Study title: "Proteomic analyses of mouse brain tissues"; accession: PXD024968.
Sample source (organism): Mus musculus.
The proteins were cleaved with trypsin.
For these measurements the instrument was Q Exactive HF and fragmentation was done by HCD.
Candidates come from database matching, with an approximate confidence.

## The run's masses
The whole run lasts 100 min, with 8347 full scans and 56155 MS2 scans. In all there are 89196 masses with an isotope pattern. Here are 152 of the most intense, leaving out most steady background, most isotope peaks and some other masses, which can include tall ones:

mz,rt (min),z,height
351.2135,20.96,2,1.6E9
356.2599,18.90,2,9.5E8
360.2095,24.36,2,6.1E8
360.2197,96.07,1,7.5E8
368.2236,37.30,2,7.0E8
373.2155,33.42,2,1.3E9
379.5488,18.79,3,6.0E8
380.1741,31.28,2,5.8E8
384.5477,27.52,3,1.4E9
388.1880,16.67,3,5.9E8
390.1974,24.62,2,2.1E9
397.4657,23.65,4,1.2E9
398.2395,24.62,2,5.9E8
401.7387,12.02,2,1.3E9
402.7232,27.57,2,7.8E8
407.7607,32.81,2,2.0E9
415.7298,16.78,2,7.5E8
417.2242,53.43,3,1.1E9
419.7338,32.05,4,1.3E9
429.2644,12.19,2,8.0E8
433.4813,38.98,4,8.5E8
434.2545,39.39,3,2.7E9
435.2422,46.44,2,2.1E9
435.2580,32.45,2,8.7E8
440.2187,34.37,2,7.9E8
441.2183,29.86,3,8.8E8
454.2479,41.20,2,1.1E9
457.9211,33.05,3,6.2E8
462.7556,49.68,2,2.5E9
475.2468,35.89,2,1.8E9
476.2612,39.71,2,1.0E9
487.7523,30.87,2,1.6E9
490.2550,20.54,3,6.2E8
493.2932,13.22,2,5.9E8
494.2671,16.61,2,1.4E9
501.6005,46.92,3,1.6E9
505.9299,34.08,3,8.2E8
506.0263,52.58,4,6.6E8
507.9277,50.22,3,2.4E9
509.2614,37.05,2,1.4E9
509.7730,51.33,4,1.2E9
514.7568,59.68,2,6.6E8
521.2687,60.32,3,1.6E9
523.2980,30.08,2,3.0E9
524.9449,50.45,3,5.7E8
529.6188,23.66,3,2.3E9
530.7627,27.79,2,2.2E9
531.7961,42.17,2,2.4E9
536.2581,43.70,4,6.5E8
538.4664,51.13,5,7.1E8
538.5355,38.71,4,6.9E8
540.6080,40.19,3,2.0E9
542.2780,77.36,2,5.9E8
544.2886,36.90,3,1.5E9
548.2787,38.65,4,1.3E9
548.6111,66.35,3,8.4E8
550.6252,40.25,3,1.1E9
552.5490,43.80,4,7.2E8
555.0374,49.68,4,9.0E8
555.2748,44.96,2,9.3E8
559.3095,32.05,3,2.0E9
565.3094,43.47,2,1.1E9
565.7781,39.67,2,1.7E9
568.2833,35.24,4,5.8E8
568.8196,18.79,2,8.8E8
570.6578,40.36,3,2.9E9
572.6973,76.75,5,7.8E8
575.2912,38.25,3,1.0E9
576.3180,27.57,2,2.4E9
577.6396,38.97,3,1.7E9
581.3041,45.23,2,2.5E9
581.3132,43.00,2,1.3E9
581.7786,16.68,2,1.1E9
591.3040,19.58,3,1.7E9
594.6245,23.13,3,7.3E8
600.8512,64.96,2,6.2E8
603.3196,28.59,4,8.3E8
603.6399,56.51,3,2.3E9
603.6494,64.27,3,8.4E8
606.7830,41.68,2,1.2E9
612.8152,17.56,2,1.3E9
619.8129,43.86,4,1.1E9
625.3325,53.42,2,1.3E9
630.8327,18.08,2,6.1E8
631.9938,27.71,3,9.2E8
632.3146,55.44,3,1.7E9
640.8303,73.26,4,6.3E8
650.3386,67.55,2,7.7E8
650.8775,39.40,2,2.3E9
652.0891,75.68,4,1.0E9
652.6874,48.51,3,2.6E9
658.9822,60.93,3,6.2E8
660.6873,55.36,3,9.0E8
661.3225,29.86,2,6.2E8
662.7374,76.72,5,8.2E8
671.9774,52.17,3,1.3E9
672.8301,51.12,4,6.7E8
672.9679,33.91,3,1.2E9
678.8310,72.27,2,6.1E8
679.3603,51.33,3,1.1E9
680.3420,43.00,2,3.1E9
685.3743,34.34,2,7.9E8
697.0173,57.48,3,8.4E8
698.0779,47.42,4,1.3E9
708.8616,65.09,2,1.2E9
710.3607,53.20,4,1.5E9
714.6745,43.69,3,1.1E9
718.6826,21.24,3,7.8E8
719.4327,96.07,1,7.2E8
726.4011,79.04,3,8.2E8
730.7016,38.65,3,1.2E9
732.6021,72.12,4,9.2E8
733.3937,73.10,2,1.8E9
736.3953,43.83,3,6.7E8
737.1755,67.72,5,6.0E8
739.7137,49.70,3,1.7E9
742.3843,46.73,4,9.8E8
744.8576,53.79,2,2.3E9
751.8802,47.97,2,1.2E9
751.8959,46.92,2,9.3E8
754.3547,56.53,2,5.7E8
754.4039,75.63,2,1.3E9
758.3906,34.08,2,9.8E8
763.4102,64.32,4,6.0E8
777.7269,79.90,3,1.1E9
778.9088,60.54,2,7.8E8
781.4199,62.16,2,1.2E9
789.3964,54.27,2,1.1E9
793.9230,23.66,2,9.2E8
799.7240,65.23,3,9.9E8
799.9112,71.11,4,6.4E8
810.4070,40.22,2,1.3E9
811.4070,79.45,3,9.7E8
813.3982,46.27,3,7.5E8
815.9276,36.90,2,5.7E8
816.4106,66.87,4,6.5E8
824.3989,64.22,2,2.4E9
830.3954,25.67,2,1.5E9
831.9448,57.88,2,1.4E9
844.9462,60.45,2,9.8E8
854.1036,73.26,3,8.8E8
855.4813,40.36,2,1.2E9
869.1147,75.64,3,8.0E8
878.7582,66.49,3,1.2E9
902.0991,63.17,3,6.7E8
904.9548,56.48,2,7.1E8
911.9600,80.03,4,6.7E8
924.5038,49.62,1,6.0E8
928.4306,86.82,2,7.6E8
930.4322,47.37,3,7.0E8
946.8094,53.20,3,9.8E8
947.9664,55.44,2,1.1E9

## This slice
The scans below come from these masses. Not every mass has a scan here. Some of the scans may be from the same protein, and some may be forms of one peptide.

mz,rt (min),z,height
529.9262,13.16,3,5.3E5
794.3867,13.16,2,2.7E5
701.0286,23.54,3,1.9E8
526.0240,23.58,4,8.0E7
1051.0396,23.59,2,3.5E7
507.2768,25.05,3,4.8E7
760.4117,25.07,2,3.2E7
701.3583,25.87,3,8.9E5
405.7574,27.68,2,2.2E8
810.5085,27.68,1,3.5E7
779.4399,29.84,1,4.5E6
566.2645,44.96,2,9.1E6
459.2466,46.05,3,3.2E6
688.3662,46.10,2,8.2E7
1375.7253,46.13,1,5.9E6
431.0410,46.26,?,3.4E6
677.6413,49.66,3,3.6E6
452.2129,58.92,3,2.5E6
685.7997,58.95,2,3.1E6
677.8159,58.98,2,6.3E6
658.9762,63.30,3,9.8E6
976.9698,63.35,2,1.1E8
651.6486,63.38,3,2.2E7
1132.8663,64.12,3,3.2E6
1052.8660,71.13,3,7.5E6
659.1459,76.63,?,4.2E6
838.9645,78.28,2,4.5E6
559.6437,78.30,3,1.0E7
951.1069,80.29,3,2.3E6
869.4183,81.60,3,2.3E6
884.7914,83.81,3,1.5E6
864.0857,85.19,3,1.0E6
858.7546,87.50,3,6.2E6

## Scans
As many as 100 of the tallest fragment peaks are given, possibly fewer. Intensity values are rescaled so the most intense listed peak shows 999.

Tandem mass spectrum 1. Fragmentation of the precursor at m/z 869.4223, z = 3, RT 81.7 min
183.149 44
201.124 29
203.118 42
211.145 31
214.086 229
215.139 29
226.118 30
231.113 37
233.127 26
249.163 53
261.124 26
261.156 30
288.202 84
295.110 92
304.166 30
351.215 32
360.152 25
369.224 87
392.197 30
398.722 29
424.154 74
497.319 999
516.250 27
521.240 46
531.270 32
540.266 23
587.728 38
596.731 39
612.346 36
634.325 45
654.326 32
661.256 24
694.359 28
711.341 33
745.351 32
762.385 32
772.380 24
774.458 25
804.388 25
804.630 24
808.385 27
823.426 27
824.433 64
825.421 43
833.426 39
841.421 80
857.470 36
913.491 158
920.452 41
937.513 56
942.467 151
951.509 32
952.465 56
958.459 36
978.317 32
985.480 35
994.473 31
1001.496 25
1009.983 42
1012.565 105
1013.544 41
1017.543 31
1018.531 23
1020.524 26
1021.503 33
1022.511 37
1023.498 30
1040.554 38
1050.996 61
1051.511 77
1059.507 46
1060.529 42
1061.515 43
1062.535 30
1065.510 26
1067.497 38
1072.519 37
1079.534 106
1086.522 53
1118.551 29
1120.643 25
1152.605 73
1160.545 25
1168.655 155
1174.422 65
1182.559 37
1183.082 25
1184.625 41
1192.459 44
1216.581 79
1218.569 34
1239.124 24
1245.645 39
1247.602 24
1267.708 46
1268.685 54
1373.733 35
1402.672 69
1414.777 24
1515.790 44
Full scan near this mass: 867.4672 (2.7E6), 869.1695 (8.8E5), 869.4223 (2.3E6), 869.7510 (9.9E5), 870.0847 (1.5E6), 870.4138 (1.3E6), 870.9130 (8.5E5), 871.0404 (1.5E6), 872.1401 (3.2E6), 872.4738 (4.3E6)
Peaks accounted for: 497.319 y4, 249.163 y4 2+, 612.346 y5, 913.491 y8, 1012.565 y9, 1168.655 y11, 1267.708 y12, 1414.777 y13, 295.110 b2, 424.154 b3, 978.317 b7, 1192.459 b9, 1001.496 y18-H2O 2+, 231.113 b2-CH4SO, 360.152 b3-CH4SO, 1174.422 b9-H2O, 304.166 internal-FVG, 351.215 internal-PPR
Matches: {"FM(ox)EYEM(ox)DLTFVGVVGMLDPPRK": 0.90}

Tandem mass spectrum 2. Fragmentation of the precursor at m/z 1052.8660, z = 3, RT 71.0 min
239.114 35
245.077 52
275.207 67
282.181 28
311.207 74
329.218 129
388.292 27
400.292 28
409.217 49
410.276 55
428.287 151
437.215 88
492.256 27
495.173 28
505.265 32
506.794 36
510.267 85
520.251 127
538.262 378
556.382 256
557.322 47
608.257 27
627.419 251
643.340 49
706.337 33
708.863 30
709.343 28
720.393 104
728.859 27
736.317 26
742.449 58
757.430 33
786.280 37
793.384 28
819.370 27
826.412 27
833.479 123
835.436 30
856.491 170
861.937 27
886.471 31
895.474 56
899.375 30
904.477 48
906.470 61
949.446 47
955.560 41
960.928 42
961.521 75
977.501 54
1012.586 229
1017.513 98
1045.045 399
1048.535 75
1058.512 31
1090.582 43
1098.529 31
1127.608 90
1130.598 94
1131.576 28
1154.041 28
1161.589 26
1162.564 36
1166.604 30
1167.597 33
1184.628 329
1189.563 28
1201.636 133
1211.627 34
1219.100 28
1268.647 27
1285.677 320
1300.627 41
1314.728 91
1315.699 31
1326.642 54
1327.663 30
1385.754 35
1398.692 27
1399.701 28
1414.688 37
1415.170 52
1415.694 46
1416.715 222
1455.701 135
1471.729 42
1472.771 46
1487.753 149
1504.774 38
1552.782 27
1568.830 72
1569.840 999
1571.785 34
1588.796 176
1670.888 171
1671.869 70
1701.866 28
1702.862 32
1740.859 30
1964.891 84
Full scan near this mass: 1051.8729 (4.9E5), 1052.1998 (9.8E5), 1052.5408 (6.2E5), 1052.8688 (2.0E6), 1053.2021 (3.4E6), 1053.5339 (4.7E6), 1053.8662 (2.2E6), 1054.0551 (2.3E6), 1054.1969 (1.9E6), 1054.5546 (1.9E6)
Peaks accounted for: 275.207 y2, 388.292 y3, 556.382 y5, 627.419 y6, 742.449 y7, 856.491 y8, 955.560 y9, 1012.586 y10, 506.794 y10 2+, 1127.608 y11, 1184.628 y12, 1285.677 y13, 643.340 y13 2+, 1416.715 y14, 708.863 y14 2+, 1487.753 y15, 1588.796 y16, 1701.866 y17, 1098.529 y21 2+, 1162.564 y22 2+, 1219.100 y23 2+, 1300.627 y24 2+, 1414.688 y26 2+, 329.218 b3, 428.287 b4, 557.322 b5, 720.393 b6, 833.479 b7, 1211.627 b10, 1326.642 b11, 1455.701 b12, 1740.859 b15, 1166.604 y12-H2O, 1167.597 y12-NH3, 1268.647 y13-NH3, 1398.692 y14-H2O, 1399.701 y14-NH3, 1571.785 y16-NH3, 1154.041 y22-NH3 2+, 311.207 b3-H2O, 410.276 b4-H2O, 826.412 b14-H2O 2+, 861.937 b15-H2O 2+, 400.292 a4, 245.077 internal-DE, 282.181 internal-PAL, 495.173 internal-SYDE, 505.265 internal-IVEY, 1702.862 y17 13C
Matches: {"SKIVEYLQSYDEITAMTGDGVNDAPALKK": 0.99}

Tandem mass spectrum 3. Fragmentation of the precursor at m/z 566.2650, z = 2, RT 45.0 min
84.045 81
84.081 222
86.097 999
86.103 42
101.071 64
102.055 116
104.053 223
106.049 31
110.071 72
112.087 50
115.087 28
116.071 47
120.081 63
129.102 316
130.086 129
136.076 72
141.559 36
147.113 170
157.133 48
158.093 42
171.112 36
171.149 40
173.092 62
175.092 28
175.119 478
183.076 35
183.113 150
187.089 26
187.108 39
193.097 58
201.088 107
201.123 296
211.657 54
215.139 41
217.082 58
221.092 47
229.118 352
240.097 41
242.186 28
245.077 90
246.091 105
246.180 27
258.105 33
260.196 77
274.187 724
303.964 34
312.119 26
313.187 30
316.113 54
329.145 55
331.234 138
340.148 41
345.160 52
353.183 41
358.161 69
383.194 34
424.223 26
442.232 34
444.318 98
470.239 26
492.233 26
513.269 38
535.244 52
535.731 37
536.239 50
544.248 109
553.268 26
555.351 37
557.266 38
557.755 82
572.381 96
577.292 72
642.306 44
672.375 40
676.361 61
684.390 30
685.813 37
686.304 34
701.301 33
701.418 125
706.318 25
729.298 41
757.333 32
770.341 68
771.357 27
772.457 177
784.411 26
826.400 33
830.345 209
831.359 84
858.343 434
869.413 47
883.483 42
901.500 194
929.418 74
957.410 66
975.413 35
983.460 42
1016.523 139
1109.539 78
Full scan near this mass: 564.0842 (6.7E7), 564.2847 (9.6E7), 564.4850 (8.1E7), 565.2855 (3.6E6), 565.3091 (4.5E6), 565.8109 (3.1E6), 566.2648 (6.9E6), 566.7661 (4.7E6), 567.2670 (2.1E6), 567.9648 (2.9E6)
Peaks accounted for: 175.119 y1, 274.187 y2, 246.091 b2, 345.160 b3, 492.233 b4, 858.343 b7, 957.410 b8, 158.093 y1-NH3, 770.341 y6-NH3, 869.413 y7-NH3, 983.460 y8-NH3, 830.345 a7, 929.418 a8, 557.266 precursor-H2O 2+, 557.755 precursor-NH3 2+, 104.053 imm M, 112.087 imm R-NH3, 120.081 imm F
Matches: {"MNVFNTEVR and a sodium ion in place of a proton (+21.982 Da), position not fixed by the fragments": 0.90}

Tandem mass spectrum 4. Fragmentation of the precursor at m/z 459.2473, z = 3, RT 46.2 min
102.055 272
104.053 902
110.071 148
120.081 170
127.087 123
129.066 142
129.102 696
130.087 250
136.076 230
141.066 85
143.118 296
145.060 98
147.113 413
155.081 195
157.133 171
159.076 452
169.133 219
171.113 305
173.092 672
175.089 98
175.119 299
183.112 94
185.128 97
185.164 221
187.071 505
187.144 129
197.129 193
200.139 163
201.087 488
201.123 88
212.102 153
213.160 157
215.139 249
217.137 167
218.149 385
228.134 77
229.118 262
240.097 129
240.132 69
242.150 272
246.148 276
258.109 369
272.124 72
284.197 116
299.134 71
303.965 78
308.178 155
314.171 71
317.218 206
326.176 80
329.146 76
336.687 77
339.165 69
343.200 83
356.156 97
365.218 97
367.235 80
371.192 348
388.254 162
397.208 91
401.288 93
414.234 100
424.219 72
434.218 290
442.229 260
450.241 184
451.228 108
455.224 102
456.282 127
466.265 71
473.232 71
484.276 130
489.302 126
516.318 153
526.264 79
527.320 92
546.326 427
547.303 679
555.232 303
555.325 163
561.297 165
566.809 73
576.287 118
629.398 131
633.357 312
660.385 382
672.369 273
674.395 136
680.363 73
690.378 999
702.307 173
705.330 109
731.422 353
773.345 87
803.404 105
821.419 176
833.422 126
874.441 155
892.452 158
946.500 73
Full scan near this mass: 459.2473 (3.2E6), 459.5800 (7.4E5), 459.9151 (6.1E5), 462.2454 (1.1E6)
Peaks accounted for: 147.113 y1, 218.149 y2, 317.218 y3, 388.254 y4, 489.302 y5, 546.326 y6, 633.357 y7, 690.378 y8, 821.419 y9, 892.452 y10, 201.087 b2, 314.171 b3, 371.192 b4, 484.276 b5, 129.102 y1-H2O, 130.087 y1-NH3, 200.139 y2-H2O, 201.123 y2-NH3, 308.178 y7-H2O 2+, 672.369 y8-H2O, 336.687 y8-H2O 2+, 803.404 y9-H2O, 874.441 y10-H2O, 466.265 b5-H2O, 173.092 a2, 343.200 a4, 456.282 a5, 242.150 internal-GIA, 284.197 internal-IGI, 102.055 imm E, 104.053 imm M
Matches: {"AEIGIAMGSGTAVAK": 0.99}

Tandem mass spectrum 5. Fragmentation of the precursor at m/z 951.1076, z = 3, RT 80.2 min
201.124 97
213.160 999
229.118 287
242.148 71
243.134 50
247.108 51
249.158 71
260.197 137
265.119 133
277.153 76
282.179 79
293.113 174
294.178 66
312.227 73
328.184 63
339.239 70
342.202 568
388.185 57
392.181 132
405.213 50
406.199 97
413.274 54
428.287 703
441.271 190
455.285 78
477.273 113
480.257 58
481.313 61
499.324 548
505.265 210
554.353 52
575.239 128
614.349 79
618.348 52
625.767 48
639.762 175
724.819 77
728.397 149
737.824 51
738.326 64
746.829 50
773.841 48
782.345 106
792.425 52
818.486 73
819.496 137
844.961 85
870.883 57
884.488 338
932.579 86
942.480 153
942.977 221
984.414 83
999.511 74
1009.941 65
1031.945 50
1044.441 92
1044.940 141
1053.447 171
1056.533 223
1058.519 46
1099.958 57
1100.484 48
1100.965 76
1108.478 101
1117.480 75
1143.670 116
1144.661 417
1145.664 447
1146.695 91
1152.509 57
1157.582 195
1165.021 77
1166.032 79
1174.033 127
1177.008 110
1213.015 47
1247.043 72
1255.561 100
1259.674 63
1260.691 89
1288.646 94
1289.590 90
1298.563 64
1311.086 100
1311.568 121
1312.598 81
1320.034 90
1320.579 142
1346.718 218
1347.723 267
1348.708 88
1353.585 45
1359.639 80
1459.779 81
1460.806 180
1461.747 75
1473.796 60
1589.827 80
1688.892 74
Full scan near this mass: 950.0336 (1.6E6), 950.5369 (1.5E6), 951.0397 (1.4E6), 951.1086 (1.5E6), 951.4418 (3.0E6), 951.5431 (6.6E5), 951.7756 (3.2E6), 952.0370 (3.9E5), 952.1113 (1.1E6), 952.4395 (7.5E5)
Peaks accounted for: 260.197 y2, 428.287 y4, 499.324 y5, 614.349 y6, 728.397 y7, 884.488 y9, 999.511 y10, 1056.533 y11, 1157.582 y12, 1009.941 y19 2+, 1053.447 y20 2+, 1117.480 y21 2+, 1174.033 y22 2+, 1255.561 y23 2+, 213.160 b2, 342.202 b3, 505.265 b4, 618.348 b5, 1044.940 y20-NH3 2+, 1108.478 y21-H2O 2+, 1165.021 y22-H2O 2+, 1247.043 y23-NH3 2+, 1311.086 y24-H2O 2+, 1311.568 y24-NH3 2+, 477.273 a4, 201.124 internal-VE-CO, 229.118 internal-VE, 242.148 internal-LQ, 243.134 internal-EI, 249.158 internal-YL-CO, 265.119 internal-EY-CO, 277.153 internal-YL, 282.179 internal-PAL, 293.113 internal-EY, 388.185 internal-EYL-H2O, 392.181 internal-VEY, 405.213 internal-YLQ, 406.199 internal-EYL
Matches: {"IVEYLQSYDEITAMTGDGVNDAPALK plus a potassium ion in place of a proton (+37.956 Da), site not determined": 0.90}

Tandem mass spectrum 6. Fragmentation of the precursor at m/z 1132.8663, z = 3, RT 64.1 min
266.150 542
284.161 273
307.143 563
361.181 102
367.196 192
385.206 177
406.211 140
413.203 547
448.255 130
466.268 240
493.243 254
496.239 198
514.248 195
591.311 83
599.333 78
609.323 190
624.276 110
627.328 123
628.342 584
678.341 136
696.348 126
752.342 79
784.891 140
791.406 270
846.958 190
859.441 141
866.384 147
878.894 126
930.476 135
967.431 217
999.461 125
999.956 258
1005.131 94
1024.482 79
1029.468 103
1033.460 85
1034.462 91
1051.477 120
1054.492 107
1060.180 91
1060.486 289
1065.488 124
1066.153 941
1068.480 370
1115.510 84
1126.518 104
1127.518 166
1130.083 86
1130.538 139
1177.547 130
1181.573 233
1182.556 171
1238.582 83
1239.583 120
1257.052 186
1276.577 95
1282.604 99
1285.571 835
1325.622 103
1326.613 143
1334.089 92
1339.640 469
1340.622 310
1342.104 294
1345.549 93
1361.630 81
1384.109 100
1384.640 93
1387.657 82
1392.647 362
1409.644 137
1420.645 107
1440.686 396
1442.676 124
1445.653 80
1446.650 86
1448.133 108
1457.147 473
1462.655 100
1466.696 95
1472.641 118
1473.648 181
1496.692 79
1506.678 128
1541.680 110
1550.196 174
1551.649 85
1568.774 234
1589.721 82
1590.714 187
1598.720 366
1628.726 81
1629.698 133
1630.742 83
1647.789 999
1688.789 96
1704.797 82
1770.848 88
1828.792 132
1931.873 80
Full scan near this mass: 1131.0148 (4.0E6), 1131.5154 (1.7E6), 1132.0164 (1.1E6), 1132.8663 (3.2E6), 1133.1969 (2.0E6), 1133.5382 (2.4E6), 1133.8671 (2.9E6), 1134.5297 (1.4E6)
Peaks accounted for: none made
Matches: none found

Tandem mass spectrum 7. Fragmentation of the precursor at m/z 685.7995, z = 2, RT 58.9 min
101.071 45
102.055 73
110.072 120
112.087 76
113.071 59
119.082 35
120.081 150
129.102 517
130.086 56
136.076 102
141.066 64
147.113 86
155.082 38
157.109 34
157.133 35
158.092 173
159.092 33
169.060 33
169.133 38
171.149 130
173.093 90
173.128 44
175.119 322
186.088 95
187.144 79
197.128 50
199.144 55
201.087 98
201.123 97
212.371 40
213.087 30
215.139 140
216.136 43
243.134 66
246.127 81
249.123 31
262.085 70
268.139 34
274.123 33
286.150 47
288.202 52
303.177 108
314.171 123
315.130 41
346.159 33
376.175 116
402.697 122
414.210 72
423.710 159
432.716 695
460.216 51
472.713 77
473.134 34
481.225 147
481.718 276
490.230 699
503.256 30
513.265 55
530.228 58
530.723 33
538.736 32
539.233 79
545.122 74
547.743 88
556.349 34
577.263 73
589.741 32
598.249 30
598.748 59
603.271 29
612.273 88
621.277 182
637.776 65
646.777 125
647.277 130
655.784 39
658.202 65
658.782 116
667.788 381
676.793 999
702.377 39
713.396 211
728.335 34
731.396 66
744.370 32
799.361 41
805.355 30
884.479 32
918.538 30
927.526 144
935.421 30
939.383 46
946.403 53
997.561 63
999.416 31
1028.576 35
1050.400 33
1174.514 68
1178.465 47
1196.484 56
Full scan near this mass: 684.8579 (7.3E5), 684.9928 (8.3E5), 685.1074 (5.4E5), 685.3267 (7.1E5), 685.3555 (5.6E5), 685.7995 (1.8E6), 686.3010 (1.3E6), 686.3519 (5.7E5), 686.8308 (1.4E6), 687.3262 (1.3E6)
Peaks accounted for: none made
Matches: unknown

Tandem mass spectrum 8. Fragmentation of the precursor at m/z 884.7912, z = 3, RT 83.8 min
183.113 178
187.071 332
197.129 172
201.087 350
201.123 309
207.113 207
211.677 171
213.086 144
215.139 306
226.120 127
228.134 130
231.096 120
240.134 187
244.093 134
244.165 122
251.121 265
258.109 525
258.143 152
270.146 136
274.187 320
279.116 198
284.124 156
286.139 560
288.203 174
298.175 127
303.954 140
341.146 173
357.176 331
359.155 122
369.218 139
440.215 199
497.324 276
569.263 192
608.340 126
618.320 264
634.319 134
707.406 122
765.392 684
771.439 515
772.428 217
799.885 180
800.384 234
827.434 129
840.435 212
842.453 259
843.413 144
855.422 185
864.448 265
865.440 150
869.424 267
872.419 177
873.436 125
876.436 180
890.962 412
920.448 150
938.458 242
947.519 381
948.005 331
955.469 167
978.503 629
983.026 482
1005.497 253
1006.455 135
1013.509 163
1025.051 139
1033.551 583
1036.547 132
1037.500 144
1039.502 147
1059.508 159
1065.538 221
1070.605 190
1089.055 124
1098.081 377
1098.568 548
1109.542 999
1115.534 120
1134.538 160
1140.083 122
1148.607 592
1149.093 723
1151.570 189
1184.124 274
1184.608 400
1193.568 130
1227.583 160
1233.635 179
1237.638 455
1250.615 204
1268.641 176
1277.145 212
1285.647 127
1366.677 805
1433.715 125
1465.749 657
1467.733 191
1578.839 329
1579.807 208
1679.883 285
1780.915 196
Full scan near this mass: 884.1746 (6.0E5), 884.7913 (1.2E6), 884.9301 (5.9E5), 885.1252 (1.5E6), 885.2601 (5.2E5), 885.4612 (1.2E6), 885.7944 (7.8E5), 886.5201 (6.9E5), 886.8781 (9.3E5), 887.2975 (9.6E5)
Peaks accounted for: 274.187 y2, 618.320 y5, 765.392 y6, 864.448 y7, 978.503 y8, 1109.542 y9, 1237.638 y10, 1366.677 y11, 1465.749 y12, 1578.839 y13, 1679.883 y14, 840.435 y14 2+, 1780.915 y15, 890.962 y15 2+, 947.519 y16 2+, 983.026 y17 2+, 1033.551 y18 2+, 1098.081 y19 2+, 1148.607 y20 2+, 1184.124 y21 2+, 1277.145 y23 2+, 286.139 b3, 357.176 b4, 772.428 b15 2+, 1025.051 y18-NH3 2+, 1089.055 y19-H2O 2+, 1140.083 y20-NH3 2+, 1268.641 y23-NH3 2+, 440.215 b5-H2O, 569.263 b6-H2O, 955.469 b10-H2O, 258.143 a3, 187.071 internal-GE, 197.129 internal-LT-H2O, 201.087 internal-EA, 213.086 internal-TE-H2O, 215.139 internal-LT, 231.096 internal-TE, 258.109 internal-GEA, 359.155 internal-GEAT
Matches: {"VGEATETALTTLVEKMNVFNTEVR": 0.99}

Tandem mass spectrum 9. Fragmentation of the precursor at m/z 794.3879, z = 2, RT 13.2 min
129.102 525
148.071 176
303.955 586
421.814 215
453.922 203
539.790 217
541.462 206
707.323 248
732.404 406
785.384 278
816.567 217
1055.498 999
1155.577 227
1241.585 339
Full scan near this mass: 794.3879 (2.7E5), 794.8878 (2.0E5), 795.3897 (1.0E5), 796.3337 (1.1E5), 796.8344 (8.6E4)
Peaks accounted for: 732.404 y7, 1055.498 y9, 1241.585 y11, 707.323 b13 2+, 785.384 precursor-H2O 2+
Matches: {"KSMSVYC(cam)SPAKSSR": 0.90}

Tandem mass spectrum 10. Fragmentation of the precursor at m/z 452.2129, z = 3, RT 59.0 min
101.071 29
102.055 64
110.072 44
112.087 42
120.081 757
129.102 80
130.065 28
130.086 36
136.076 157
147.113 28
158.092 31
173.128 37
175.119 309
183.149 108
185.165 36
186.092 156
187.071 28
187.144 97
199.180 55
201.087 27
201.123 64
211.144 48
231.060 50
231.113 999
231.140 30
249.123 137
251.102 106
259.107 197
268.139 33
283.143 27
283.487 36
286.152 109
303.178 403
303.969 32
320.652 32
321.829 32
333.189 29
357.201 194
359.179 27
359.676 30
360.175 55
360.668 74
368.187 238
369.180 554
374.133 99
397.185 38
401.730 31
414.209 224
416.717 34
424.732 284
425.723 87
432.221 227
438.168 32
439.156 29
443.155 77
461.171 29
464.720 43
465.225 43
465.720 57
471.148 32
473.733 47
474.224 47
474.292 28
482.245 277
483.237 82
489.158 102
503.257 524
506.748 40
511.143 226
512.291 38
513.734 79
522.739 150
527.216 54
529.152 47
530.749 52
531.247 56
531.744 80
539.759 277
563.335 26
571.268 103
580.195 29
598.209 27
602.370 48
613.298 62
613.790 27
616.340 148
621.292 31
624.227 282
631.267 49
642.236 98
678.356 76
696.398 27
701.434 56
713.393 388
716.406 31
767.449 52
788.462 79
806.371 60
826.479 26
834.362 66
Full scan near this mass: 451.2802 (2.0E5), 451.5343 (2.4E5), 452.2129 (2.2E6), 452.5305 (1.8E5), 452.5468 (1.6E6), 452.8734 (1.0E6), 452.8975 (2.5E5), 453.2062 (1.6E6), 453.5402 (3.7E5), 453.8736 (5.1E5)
Peaks accounted for: 175.119 y1, 303.178 y2, 432.221 y3, 503.257 y4, 616.340 y5, 713.393 y6, 357.201 y6 2+, 826.479 y7, 482.245 y8 2+, 539.759 y9 2+, 360.175 y9 3+, 613.298 y10 2+, 529.152 b4, 642.236 b5, 158.092 y1-NH3, 286.152 y2-NH3, 414.209 y3-H2O, 473.733 y8-NH3 2+, 530.749 y9-H2O 2+, 531.247 y9-NH3 2+, 259.107 b2-H2O, 374.133 b3-H2O, 511.143 b4-H2O, 624.227 b5-H2O, 834.362 b7-H2O, 102.055 a1, 249.123 a2, 183.149 internal-LP-CO, 201.087 internal-AE, 211.144 internal-LP, 251.102 internal-D(na)L, 101.071 imm Q, 112.087 imm R-NH3, 120.081 imm F
Matches: {"EFDDLPLAEQR + a sodium ion in place of a proton (+21.982 Da) (site open)": 0.90}

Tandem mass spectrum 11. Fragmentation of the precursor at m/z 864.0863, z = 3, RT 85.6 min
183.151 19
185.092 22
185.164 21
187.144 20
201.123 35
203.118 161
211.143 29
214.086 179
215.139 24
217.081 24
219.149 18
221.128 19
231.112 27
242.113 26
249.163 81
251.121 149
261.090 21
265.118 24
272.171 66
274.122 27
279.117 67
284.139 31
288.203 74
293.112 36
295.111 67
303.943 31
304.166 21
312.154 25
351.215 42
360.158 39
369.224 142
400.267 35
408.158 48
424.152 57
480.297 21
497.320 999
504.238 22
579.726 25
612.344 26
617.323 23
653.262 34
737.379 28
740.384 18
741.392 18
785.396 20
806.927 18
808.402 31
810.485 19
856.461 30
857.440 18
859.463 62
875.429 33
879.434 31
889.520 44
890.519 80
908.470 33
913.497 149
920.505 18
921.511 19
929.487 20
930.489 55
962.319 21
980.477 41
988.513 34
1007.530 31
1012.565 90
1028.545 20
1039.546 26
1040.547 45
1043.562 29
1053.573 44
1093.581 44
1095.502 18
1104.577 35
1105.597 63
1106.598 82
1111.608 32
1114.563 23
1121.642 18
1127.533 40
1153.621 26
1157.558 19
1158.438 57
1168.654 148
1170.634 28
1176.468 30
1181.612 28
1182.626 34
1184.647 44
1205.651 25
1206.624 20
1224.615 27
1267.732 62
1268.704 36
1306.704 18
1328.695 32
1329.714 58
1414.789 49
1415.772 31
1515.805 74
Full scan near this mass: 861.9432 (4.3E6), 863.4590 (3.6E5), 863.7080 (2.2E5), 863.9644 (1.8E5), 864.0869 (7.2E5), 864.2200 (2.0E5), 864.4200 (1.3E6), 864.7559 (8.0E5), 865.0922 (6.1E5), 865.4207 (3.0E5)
Relative to scan 1, the neutral mass is about 16.01 Da lighter. The peaks in common include that scan's y4, y4 2+, y5, y8, y9, y11, y12 and y13. Moved by the same mass: scan 1's b7 to 962.319, b9 to 1176.468.
Peaks accounted for: 400.267 y3, 497.320 y4, 249.163 y4 2+, 612.344 y5, 856.461 y7, 913.497 y8, 1012.565 y9, 1111.608 y10, 1168.654 y11, 1267.732 y12, 1414.789 y13, 1515.805 y14, 279.117 b2, 408.158 b3, 962.319 b7, 1176.468 b9, 480.297 y4-NH3, 1158.438 b9-H2O, 251.121 a2, 187.144 internal-LT-CO, 215.139 internal-LT, 261.090 internal-ME, 265.118 internal-EY-CO, 293.112 internal-EY, 304.166 internal-FVG, 351.215 internal-PPR, 360.158 internal-MLD, 424.152 internal-MEY
Matches: {"FMEYEM(ox)DLTFVGVVGMLDPPRK": 0.75, "FM(ox)EYEMDLTFVGVVGMLDPPRK": 0.25}
The doubt is over which residue is modified.

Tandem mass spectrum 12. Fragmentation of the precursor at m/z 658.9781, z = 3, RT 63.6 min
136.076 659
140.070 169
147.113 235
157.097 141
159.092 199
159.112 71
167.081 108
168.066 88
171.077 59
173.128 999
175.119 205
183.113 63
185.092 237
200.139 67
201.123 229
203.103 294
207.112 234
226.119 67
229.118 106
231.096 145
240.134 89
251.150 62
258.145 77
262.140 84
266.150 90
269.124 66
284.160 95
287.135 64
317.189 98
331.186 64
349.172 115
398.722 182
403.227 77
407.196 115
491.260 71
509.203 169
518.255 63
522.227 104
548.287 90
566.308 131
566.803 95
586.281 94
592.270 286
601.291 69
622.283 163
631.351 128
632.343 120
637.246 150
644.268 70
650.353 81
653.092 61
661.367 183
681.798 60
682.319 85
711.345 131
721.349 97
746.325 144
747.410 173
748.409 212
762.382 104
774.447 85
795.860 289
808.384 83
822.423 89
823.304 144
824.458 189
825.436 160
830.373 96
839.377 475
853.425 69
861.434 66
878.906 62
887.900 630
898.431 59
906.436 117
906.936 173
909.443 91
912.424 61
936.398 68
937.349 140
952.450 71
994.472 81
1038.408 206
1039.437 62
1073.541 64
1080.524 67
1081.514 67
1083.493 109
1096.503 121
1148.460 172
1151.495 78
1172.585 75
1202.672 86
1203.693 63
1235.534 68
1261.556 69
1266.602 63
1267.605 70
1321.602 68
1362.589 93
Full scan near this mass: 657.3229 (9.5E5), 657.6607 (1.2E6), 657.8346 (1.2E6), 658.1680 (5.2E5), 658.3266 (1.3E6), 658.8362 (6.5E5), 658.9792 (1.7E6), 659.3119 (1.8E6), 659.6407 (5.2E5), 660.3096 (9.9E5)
Peaks accounted for: none made
Matches: no peptide assigned

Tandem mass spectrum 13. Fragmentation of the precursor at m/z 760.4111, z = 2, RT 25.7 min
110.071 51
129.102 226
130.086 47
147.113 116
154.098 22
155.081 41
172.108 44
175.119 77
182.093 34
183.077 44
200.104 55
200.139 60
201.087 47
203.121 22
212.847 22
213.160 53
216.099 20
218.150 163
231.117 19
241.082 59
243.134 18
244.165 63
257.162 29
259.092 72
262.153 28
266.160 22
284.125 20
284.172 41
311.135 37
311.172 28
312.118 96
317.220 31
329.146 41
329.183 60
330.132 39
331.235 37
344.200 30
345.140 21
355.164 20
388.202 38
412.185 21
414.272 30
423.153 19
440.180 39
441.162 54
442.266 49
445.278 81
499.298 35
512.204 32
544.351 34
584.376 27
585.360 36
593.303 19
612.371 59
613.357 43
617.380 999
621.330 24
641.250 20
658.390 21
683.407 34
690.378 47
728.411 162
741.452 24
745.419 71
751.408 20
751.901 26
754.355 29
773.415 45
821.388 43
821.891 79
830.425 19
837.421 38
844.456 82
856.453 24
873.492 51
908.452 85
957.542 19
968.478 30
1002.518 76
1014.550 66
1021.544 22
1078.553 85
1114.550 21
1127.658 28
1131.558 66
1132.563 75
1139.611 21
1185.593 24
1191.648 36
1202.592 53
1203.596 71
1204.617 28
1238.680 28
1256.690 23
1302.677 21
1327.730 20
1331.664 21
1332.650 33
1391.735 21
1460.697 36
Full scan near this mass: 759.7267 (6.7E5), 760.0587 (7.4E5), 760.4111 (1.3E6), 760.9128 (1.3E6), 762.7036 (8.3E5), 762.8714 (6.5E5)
Compared with scan 4, the neutral mass is about 144.09 Da heavier. Recurring here: scan 4's y1, y2, y3 and y8.
Peaks accounted for: 147.113 y1, 218.150 y2, 317.220 y3, 690.378 y8, 837.421 y9, 908.452 y10, 1021.544 y11, 1078.553 y12, 1191.648 y13, 1391.735 y15, 200.139 b2, 329.183 b3, 442.266 b4, 612.371 b6, 683.407 b7, 1132.563 b12, 1203.596 b13, 1302.677 b14, 129.102 y1-H2O, 130.086 y1-NH3, 773.415 y9-CH4SO, 844.456 y10-CH4SO, 957.542 y11-CH4SO, 1256.690 y14-CH4SO, 1327.730 y15-CH4SO, 311.172 b3-H2O, 1114.550 b12-H2O, 1139.611 b13-CH4SO, 1185.593 b13-H2O, 593.303 b13-H2O 2+, 1238.680 b14-CH4SO, 414.272 a4, 584.376 a6, 728.411 precursor-CH4SO 2+, 751.408 precursor-H2O 2+, 751.901 precursor-NH3 2+
Matches: {"KAEIGIAM(ox)GSGTAVAK": 0.99}

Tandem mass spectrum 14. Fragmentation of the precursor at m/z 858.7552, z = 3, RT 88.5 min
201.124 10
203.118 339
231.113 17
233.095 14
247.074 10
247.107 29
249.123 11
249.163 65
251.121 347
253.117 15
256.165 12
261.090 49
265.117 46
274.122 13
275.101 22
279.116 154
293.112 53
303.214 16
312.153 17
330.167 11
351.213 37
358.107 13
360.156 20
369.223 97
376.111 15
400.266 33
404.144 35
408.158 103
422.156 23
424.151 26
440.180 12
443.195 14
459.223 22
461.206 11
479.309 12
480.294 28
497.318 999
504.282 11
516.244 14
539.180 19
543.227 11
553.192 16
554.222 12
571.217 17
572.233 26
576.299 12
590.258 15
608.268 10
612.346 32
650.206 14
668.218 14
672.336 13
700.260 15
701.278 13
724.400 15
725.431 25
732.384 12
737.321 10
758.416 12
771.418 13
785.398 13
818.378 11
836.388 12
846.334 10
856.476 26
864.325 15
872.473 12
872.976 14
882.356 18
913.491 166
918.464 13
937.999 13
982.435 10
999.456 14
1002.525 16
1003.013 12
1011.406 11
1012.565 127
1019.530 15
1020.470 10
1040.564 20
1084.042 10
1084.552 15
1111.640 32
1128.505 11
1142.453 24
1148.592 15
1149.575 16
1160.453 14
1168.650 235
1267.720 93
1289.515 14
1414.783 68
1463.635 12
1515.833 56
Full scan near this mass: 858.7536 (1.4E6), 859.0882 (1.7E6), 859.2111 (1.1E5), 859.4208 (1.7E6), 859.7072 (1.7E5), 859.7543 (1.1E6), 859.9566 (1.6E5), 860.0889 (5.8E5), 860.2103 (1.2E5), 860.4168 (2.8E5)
Compared with scan 1, the neutral mass is about 32.00 Da lighter. The peaks in common include scan 1's y4, y4 2+, y5, y8, y9, y11, y12 and y13. Moved by the same mass: scan 1's b9 to 1160.453.
Peaks accounted for: 303.214 y2, 400.266 y3, 497.318 y4, 249.163 y4 2+, 612.346 y5, 725.431 y6, 856.476 y7, 913.491 y8, 1012.565 y9, 1111.640 y10, 1168.650 y11, 1267.720 y12, 1414.783 y13, 1515.833 y14, 758.416 y14 2+, 872.473 y16 2+, 937.999 y17 2+, 1002.525 y18 2+, 1084.042 y19 2+, 279.116 b2, 408.158 b3, 571.217 b4, 700.260 b5, 1160.453 b9, 1463.635 b12, 479.309 y4-H2O, 480.294 y4-NH3, 1142.453 b9-H2O, 1289.515 b10-H2O, 251.121 a2, 543.227 a4, 231.113 internal-TF-H2O, 233.095 internal-ME-CO, 247.074 internal-MD, 249.123 internal-TF, 256.165 internal-VGV, 261.090 internal-ME, 265.117 internal-EY-CO, 275.101 internal-EY-H2O, 293.112 internal-EY, 312.153 internal-DLT-H2O, 330.167 internal-DLT, 351.213 internal-PPR, 360.156 internal-MDL, 404.144 internal-EYE-H2O, 422.156 internal-EYE, 424.151 internal-MEY, 461.206 internal-MDLT, 539.180 internal-YEMD, 553.192 internal-MEYE, 872.976 y16 2+ 13C, 1084.552 y19 2+ 13C
Matches: {"FMEYEMDLTFVGVVGMLDPPRK": 0.99}

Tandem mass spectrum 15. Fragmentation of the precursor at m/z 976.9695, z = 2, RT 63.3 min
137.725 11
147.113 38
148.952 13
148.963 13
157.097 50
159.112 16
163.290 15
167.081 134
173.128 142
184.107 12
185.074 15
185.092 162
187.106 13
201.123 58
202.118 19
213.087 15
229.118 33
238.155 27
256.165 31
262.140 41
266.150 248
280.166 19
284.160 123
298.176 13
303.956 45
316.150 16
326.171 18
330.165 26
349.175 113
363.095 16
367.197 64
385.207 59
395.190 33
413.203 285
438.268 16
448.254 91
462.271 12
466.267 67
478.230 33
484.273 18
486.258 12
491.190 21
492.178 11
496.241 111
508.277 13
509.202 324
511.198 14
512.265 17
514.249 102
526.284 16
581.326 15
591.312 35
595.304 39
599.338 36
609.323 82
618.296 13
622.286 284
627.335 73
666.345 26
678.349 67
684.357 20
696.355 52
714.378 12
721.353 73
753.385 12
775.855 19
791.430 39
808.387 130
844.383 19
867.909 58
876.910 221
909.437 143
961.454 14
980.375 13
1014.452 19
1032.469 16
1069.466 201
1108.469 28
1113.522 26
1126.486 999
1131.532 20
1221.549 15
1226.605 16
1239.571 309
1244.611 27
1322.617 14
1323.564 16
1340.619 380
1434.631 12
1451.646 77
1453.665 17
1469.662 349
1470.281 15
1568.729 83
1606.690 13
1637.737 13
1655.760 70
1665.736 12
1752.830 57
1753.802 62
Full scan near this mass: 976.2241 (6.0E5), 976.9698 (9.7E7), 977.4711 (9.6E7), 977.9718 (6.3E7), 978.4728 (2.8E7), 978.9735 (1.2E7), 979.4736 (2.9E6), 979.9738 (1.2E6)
Peaks accounted for: 147.113 y1, 262.140 y2, 349.175 y3, 509.202 y4, 622.286 y5, 721.353 y6, 808.387 y7, 909.437 y8, 1069.466 y9, 1126.486 y10, 1239.571 y11, 1340.619 y12, 1469.662 y13, 1568.729 y14, 1655.760 y15, 876.910 y16 2+, 201.123 b2, 298.176 b3, 385.207 b4, 484.273 b5, 491.190 y4-H2O, 492.178 y4-NH3, 1108.469 y10-H2O, 1221.549 y11-H2O, 1322.617 y12-H2O, 1451.646 y13-H2O, 1637.737 y15-H2O, 867.909 y16-H2O 2+, 280.166 b3-H2O, 367.197 b4-H2O, 466.267 b5-H2O, 595.304 b6-H2O, 696.355 b7-H2O, 173.128 a2, 157.097 internal-PS-CO, 159.112 internal-SV-CO, 167.081 internal-PS-H2O, 185.092 internal-PS, 187.106 internal-SV, 229.118 internal-VE, 266.150 internal-PSV-H2O, 284.160 internal-PSV, 316.150 internal-SVE, 330.165 internal-VET, 363.095 internal-C(cam)SD, 413.203 internal-PSVE, 514.249 internal-PSVET, 627.335 internal-PSVETL
Matches: {"SLPSVETLGC(cam)TSVIC(cam)SDK": 0.99}

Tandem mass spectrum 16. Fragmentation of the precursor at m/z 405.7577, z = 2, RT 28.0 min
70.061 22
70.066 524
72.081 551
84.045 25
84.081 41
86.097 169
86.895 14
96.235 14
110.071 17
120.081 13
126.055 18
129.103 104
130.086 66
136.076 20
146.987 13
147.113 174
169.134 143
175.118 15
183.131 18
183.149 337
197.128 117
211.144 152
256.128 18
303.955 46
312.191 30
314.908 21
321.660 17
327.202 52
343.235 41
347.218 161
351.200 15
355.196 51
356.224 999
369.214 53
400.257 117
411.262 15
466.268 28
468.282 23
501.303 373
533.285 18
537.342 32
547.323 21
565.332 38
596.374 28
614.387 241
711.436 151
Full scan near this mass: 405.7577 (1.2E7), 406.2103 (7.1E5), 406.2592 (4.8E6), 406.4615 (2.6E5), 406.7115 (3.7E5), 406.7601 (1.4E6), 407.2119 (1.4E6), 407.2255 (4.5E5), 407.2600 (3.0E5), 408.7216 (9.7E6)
Peaks accounted for: 147.113 y1, 343.235 y3, 400.257 y4, 501.303 y5, 614.387 y6, 711.436 y7, 356.224 y7 2+, 197.128 b2, 411.262 b4, 468.282 b5, 565.332 b6, 129.103 y1-H2O, 130.086 y1-NH3, 596.374 y6-H2O, 347.218 y7-H2O 2+, 547.323 b6-H2O, 169.134 a2, 537.342 a6, 183.149 internal-PL-CO, 211.144 internal-PL, 256.128 internal-TGP, 312.191 internal-PLT, 355.196 internal-TGPV, 369.214 internal-PLTG, 466.268 internal-PLTGP, 70.066 imm P, 72.081 imm V, 84.081 imm K-NH3, 86.097 imm L/I
Matches: {"VPLTGPVK": 0.99}

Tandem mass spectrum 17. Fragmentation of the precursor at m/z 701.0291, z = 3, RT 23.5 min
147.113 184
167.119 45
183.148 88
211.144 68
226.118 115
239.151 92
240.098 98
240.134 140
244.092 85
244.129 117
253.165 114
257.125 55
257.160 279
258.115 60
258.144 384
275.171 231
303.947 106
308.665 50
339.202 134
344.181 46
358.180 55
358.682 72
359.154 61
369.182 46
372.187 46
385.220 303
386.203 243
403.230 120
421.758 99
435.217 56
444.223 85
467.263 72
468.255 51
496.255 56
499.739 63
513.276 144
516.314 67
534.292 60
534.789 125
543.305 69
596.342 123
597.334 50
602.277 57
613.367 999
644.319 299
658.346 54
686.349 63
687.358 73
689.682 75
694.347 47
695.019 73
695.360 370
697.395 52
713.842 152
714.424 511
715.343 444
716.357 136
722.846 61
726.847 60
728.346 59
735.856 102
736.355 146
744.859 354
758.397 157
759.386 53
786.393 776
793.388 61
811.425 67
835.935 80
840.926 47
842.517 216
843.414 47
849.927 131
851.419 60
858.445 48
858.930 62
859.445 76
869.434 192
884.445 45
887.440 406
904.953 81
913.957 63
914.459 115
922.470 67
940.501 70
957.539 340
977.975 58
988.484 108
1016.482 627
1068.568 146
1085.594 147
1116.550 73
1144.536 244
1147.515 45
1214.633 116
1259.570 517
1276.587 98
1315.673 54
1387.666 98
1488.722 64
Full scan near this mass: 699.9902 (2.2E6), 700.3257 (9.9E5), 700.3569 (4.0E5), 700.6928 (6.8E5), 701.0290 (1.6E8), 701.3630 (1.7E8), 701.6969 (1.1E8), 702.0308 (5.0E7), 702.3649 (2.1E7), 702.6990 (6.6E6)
Peaks accounted for: 147.113 y1, 275.171 y2, 403.230 y3, 516.314 y4, 613.367 y5, 714.424 y6, 842.517 y7, 421.758 y7 2+, 957.539 y8, 1085.594 y9, 543.305 y9 2+, 1214.633 y10, 1315.673 y11, 658.346 y11 2+, 858.930 y15 2+, 385.220 b3, 513.276 b4, 644.319 b5, 358.180 b6 2+, 786.393 b7, 887.440 b8, 444.223 b8 2+, 1016.482 b9, 1144.536 b10, 1259.570 b11, 1387.666 b12, 1488.722 b13, 744.859 b13 2+, 793.388 b14 2+, 849.927 b15 2+, 913.957 b16 2+, 977.975 b17 2+, 257.160 y2-H2O, 258.144 y2-NH3, 386.203 y3-NH3, 596.342 y5-NH3, 697.395 y6-NH3, 940.501 y8-NH3, 1068.568 y9-NH3, 534.292 y9-H2O 2+, 534.789 y9-NH3 2+, 253.165 b2-NH3, 496.255 b4-NH3, 869.434 b8-H2O, 435.217 b8-H2O 2+, 499.739 b9-H2O 2+, 735.856 b13-H2O 2+, 736.355 b13-NH3 2+, 840.926 b15-H2O 2+, 904.953 b16-H2O 2+, 758.397 a7, 859.445 a8, 988.484 a9, 1116.550 a10, 695.019 precursor-H2O 3+, 695.360 precursor-NH3 3+, 183.148 internal-PL-CO, 211.144 internal-PL, 244.092 internal-DQ, 244.129 internal-DK, 257.125 internal-QQ, 339.202 internal-PLQ, 359.154 internal-TEQ, 372.187 internal-QDK, 467.263 internal-PLQQ, 914.459 b16 2+ 13C
Matches: {"IRDQMAATEQDKTPLQQK": 0.99}

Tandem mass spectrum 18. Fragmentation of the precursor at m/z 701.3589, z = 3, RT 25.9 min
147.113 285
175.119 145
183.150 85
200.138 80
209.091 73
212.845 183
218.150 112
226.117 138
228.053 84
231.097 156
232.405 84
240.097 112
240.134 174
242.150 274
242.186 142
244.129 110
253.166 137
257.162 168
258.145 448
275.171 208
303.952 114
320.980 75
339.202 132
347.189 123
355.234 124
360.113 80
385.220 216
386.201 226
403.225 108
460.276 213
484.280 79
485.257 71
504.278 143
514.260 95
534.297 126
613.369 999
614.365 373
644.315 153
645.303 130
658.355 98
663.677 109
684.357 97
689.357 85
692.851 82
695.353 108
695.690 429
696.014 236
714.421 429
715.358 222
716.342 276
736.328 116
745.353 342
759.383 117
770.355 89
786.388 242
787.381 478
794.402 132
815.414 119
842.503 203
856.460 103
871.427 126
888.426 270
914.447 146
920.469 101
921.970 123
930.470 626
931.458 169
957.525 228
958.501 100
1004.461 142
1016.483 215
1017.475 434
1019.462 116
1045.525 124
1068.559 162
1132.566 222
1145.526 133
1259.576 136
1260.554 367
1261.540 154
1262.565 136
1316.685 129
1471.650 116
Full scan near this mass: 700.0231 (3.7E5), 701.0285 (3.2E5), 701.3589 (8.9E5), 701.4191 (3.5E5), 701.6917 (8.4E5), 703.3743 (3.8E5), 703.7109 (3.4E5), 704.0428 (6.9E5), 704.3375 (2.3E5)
Compared with scan 17, this peptide measures about 0.99 Da heavier. The peaks in common include scan 17's y1, y2, y3, y5, y6, y7, y8 and y11 2+. Shifted by that mass: scan 17's b4 to 514.260, b5 to 645.303, b7 to 787.381, b8 to 888.426, b9 to 1017.475.
Peaks accounted for: 147.113 y1, 275.171 y2, 403.225 y3, 613.369 y5, 714.421 y6, 842.503 y7, 957.525 y8, 658.355 y11 2+, 385.220 b3, 514.260 b4, 645.303 b5, 716.342 b6, 787.381 b7, 888.426 b8, 1017.475 b9, 1145.526 b10, 1260.554 b11, 745.353 b13 2+, 914.447 b16 2+, 257.162 y2-H2O, 258.145 y2-NH3, 386.201 y3-NH3, 1068.559 y9-NH3, 534.297 y9-H2O 2+, 786.388 y14-NH3 2+, 253.166 b2-NH3, 770.355 b7-NH3, 759.383 a7, 695.353 precursor-H2O 3+, 695.690 precursor-NH3 3+, 231.097 internal-TE, 242.150 internal-LQ, 244.129 internal-DK, 339.202 internal-PLQ
Matches: {"IRDQ(deam)MAATEQDKTPLQQK": 0.90}

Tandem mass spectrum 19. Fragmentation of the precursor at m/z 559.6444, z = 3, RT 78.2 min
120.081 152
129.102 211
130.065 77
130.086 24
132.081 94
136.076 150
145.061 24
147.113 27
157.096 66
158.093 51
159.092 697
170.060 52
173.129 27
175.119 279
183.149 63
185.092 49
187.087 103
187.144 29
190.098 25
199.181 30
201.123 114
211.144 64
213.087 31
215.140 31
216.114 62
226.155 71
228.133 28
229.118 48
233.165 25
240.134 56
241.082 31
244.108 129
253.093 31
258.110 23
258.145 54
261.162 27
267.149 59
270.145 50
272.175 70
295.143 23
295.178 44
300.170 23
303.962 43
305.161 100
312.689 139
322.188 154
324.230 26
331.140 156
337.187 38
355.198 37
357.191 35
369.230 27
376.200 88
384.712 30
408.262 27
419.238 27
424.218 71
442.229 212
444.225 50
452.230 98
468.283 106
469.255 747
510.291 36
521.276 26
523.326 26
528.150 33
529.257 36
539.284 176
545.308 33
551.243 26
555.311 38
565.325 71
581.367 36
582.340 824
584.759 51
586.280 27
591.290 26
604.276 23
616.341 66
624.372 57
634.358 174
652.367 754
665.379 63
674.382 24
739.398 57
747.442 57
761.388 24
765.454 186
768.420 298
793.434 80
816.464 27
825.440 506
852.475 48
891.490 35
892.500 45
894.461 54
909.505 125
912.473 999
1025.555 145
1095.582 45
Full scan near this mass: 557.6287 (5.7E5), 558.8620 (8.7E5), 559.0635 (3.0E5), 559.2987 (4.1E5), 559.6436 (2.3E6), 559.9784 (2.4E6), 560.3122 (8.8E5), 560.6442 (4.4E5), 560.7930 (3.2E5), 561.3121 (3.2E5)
Peaks accounted for: 175.119 y1, 322.188 y2, 469.255 y3, 582.340 y4, 768.420 y5, 384.712 y5 2+, 825.440 y6, 912.473 y7, 1025.555 y8, 185.092 b2, 157.096 b3 2+, 442.229 b4, 539.284 b5, 270.145 b5 2+, 652.367 b6, 765.454 b7, 852.475 b8, 909.505 b9, 1095.582 b10, 158.093 y1-NH3, 305.161 y2-NH3, 452.230 y3-NH3, 376.200 y5-NH3 2+, 894.461 y7-H2O, 295.178 b3-H2O, 424.218 b4-H2O, 521.276 b5-H2O, 634.358 b6-H2O, 747.442 b7-H2O, 891.490 b9-H2O, 624.372 a6, 145.061 internal-SG, 173.129 internal-IS-CO, 183.149 internal-PL-CO, 201.123 internal-IS, 211.144 internal-PL, 216.114 internal-GW-CO, 226.155 internal-PK, 233.165 internal-LF-CO, 240.134 internal-KE-H2O, 244.108 internal-GW, 258.145 internal-KE, 261.162 internal-LF, 267.149 internal-FF-CO, 272.175 internal-WL-CO, 295.143 internal-FF, 300.170 internal-WL, 324.230 internal-PLI, 331.140 internal-SGW, 337.187 internal-PKE-H2O, 355.198 internal-PKE, 357.191 internal-GWL, 444.225 internal-ISGW, 468.283 internal-KEPL, 120.081 imm F, 159.092 imm W
Matches: {"SPKEPLISGWLFFR": 0.99}

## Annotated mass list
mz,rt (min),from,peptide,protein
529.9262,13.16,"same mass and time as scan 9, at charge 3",KSMSVYC(cam)SPAKSSR,Atp2a1
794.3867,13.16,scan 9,KSMSVYC(cam)SPAKSSR,Atp2a1
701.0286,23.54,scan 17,IRDQMAATEQDKTPLQQK,Atp2a1
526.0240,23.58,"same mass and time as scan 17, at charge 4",IRDQMAATEQDKTPLQQK,Atp2a1
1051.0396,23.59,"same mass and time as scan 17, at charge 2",IRDQMAATEQDKTPLQQK,Atp2a1
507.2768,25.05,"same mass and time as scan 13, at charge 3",KAEIGIAM(ox)GSGTAVAK,Atp2a1 (or a close relative)
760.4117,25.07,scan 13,KAEIGIAM(ox)GSGTAVAK,Atp2a1 (or a close relative)
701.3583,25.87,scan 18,IRDQ(deam)MAATEQDKTPLQQK,Atp2a1
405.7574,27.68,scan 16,VPLTGPVK,Atp2a1
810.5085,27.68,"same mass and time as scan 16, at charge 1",VPLTGPVK,Atp2a1
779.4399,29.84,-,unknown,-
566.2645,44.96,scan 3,MNVFNTEVR with a sodium ion in place of a proton (+21.982 Da) (unlocalised),Atp2a1
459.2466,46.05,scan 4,AEIGIAMGSGTAVAK,Atp2a1 (or a close relative)
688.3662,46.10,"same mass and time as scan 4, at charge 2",AEIGIAMGSGTAVAK,Atp2a1 (or a close relative)
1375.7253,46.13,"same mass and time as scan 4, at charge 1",AEIGIAMGSGTAVAK,Atp2a1 (or a close relative)
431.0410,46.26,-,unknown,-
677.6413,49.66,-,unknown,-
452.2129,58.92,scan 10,EFDDLPLAEQR with a sodium ion in place of a proton (+21.982 Da); the site is not settled,Atp2a1
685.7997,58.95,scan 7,unknown,-
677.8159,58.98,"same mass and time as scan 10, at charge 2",EFDDLPLAEQR + a sodium ion in place of a proton (+21.982 Da) (site open),Atp2a1
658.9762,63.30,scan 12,unknown,-
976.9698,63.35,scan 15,SLPSVETLGC(cam)TSVIC(cam)SDK,Atp2a1 (or a close relative)
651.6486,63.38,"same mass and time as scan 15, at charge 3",SLPSVETLGC(cam)TSVIC(cam)SDK,Atp2a1 (or a close relative)
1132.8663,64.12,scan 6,unknown,-
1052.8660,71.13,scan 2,SKIVEYLQSYDEITAMTGDGVNDAPALKK,Atp2a1
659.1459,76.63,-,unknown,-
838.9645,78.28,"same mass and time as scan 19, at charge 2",SPKEPLISGWLFFR,Atp2a1
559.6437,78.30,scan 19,SPKEPLISGWLFFR,Atp2a1
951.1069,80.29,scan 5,"IVEYLQSYDEITAMTGDGVNDAPALK, carrying a potassium ion in place of a proton (+37.956 Da) at an undetermined site",Atp2a1
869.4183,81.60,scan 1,FM(ox)EYEM(ox)DLTFVGVVGMLDPPRK,Atp2a1
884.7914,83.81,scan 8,VGEATETALTTLVEKMNVFNTEVR,Atp2a1
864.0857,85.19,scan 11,FMEYEM(ox)DLTFVGVVGMLDPPRK (site uncertain),Atp2a1
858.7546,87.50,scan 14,FMEYEMDLTFVGVVGMLDPPRK,Atp2a1

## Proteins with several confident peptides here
- Scans 1, 2, 3, 4, 5, 8, 9, 10, 11, 13, 14, 15, 16, 17, 18 and 19: 13 peptides of Sarcoplasmic/endoplasmic reticulum calcium ATPase 1 (Atp2a1, Q8R429). These scans cover residues 235-252, 335-352, 437-460, 492-505, 535-542, 584-605, 657-667, 685-728 and 823-836 of its 994 residues. 3 of the peptides could also come from a close relative.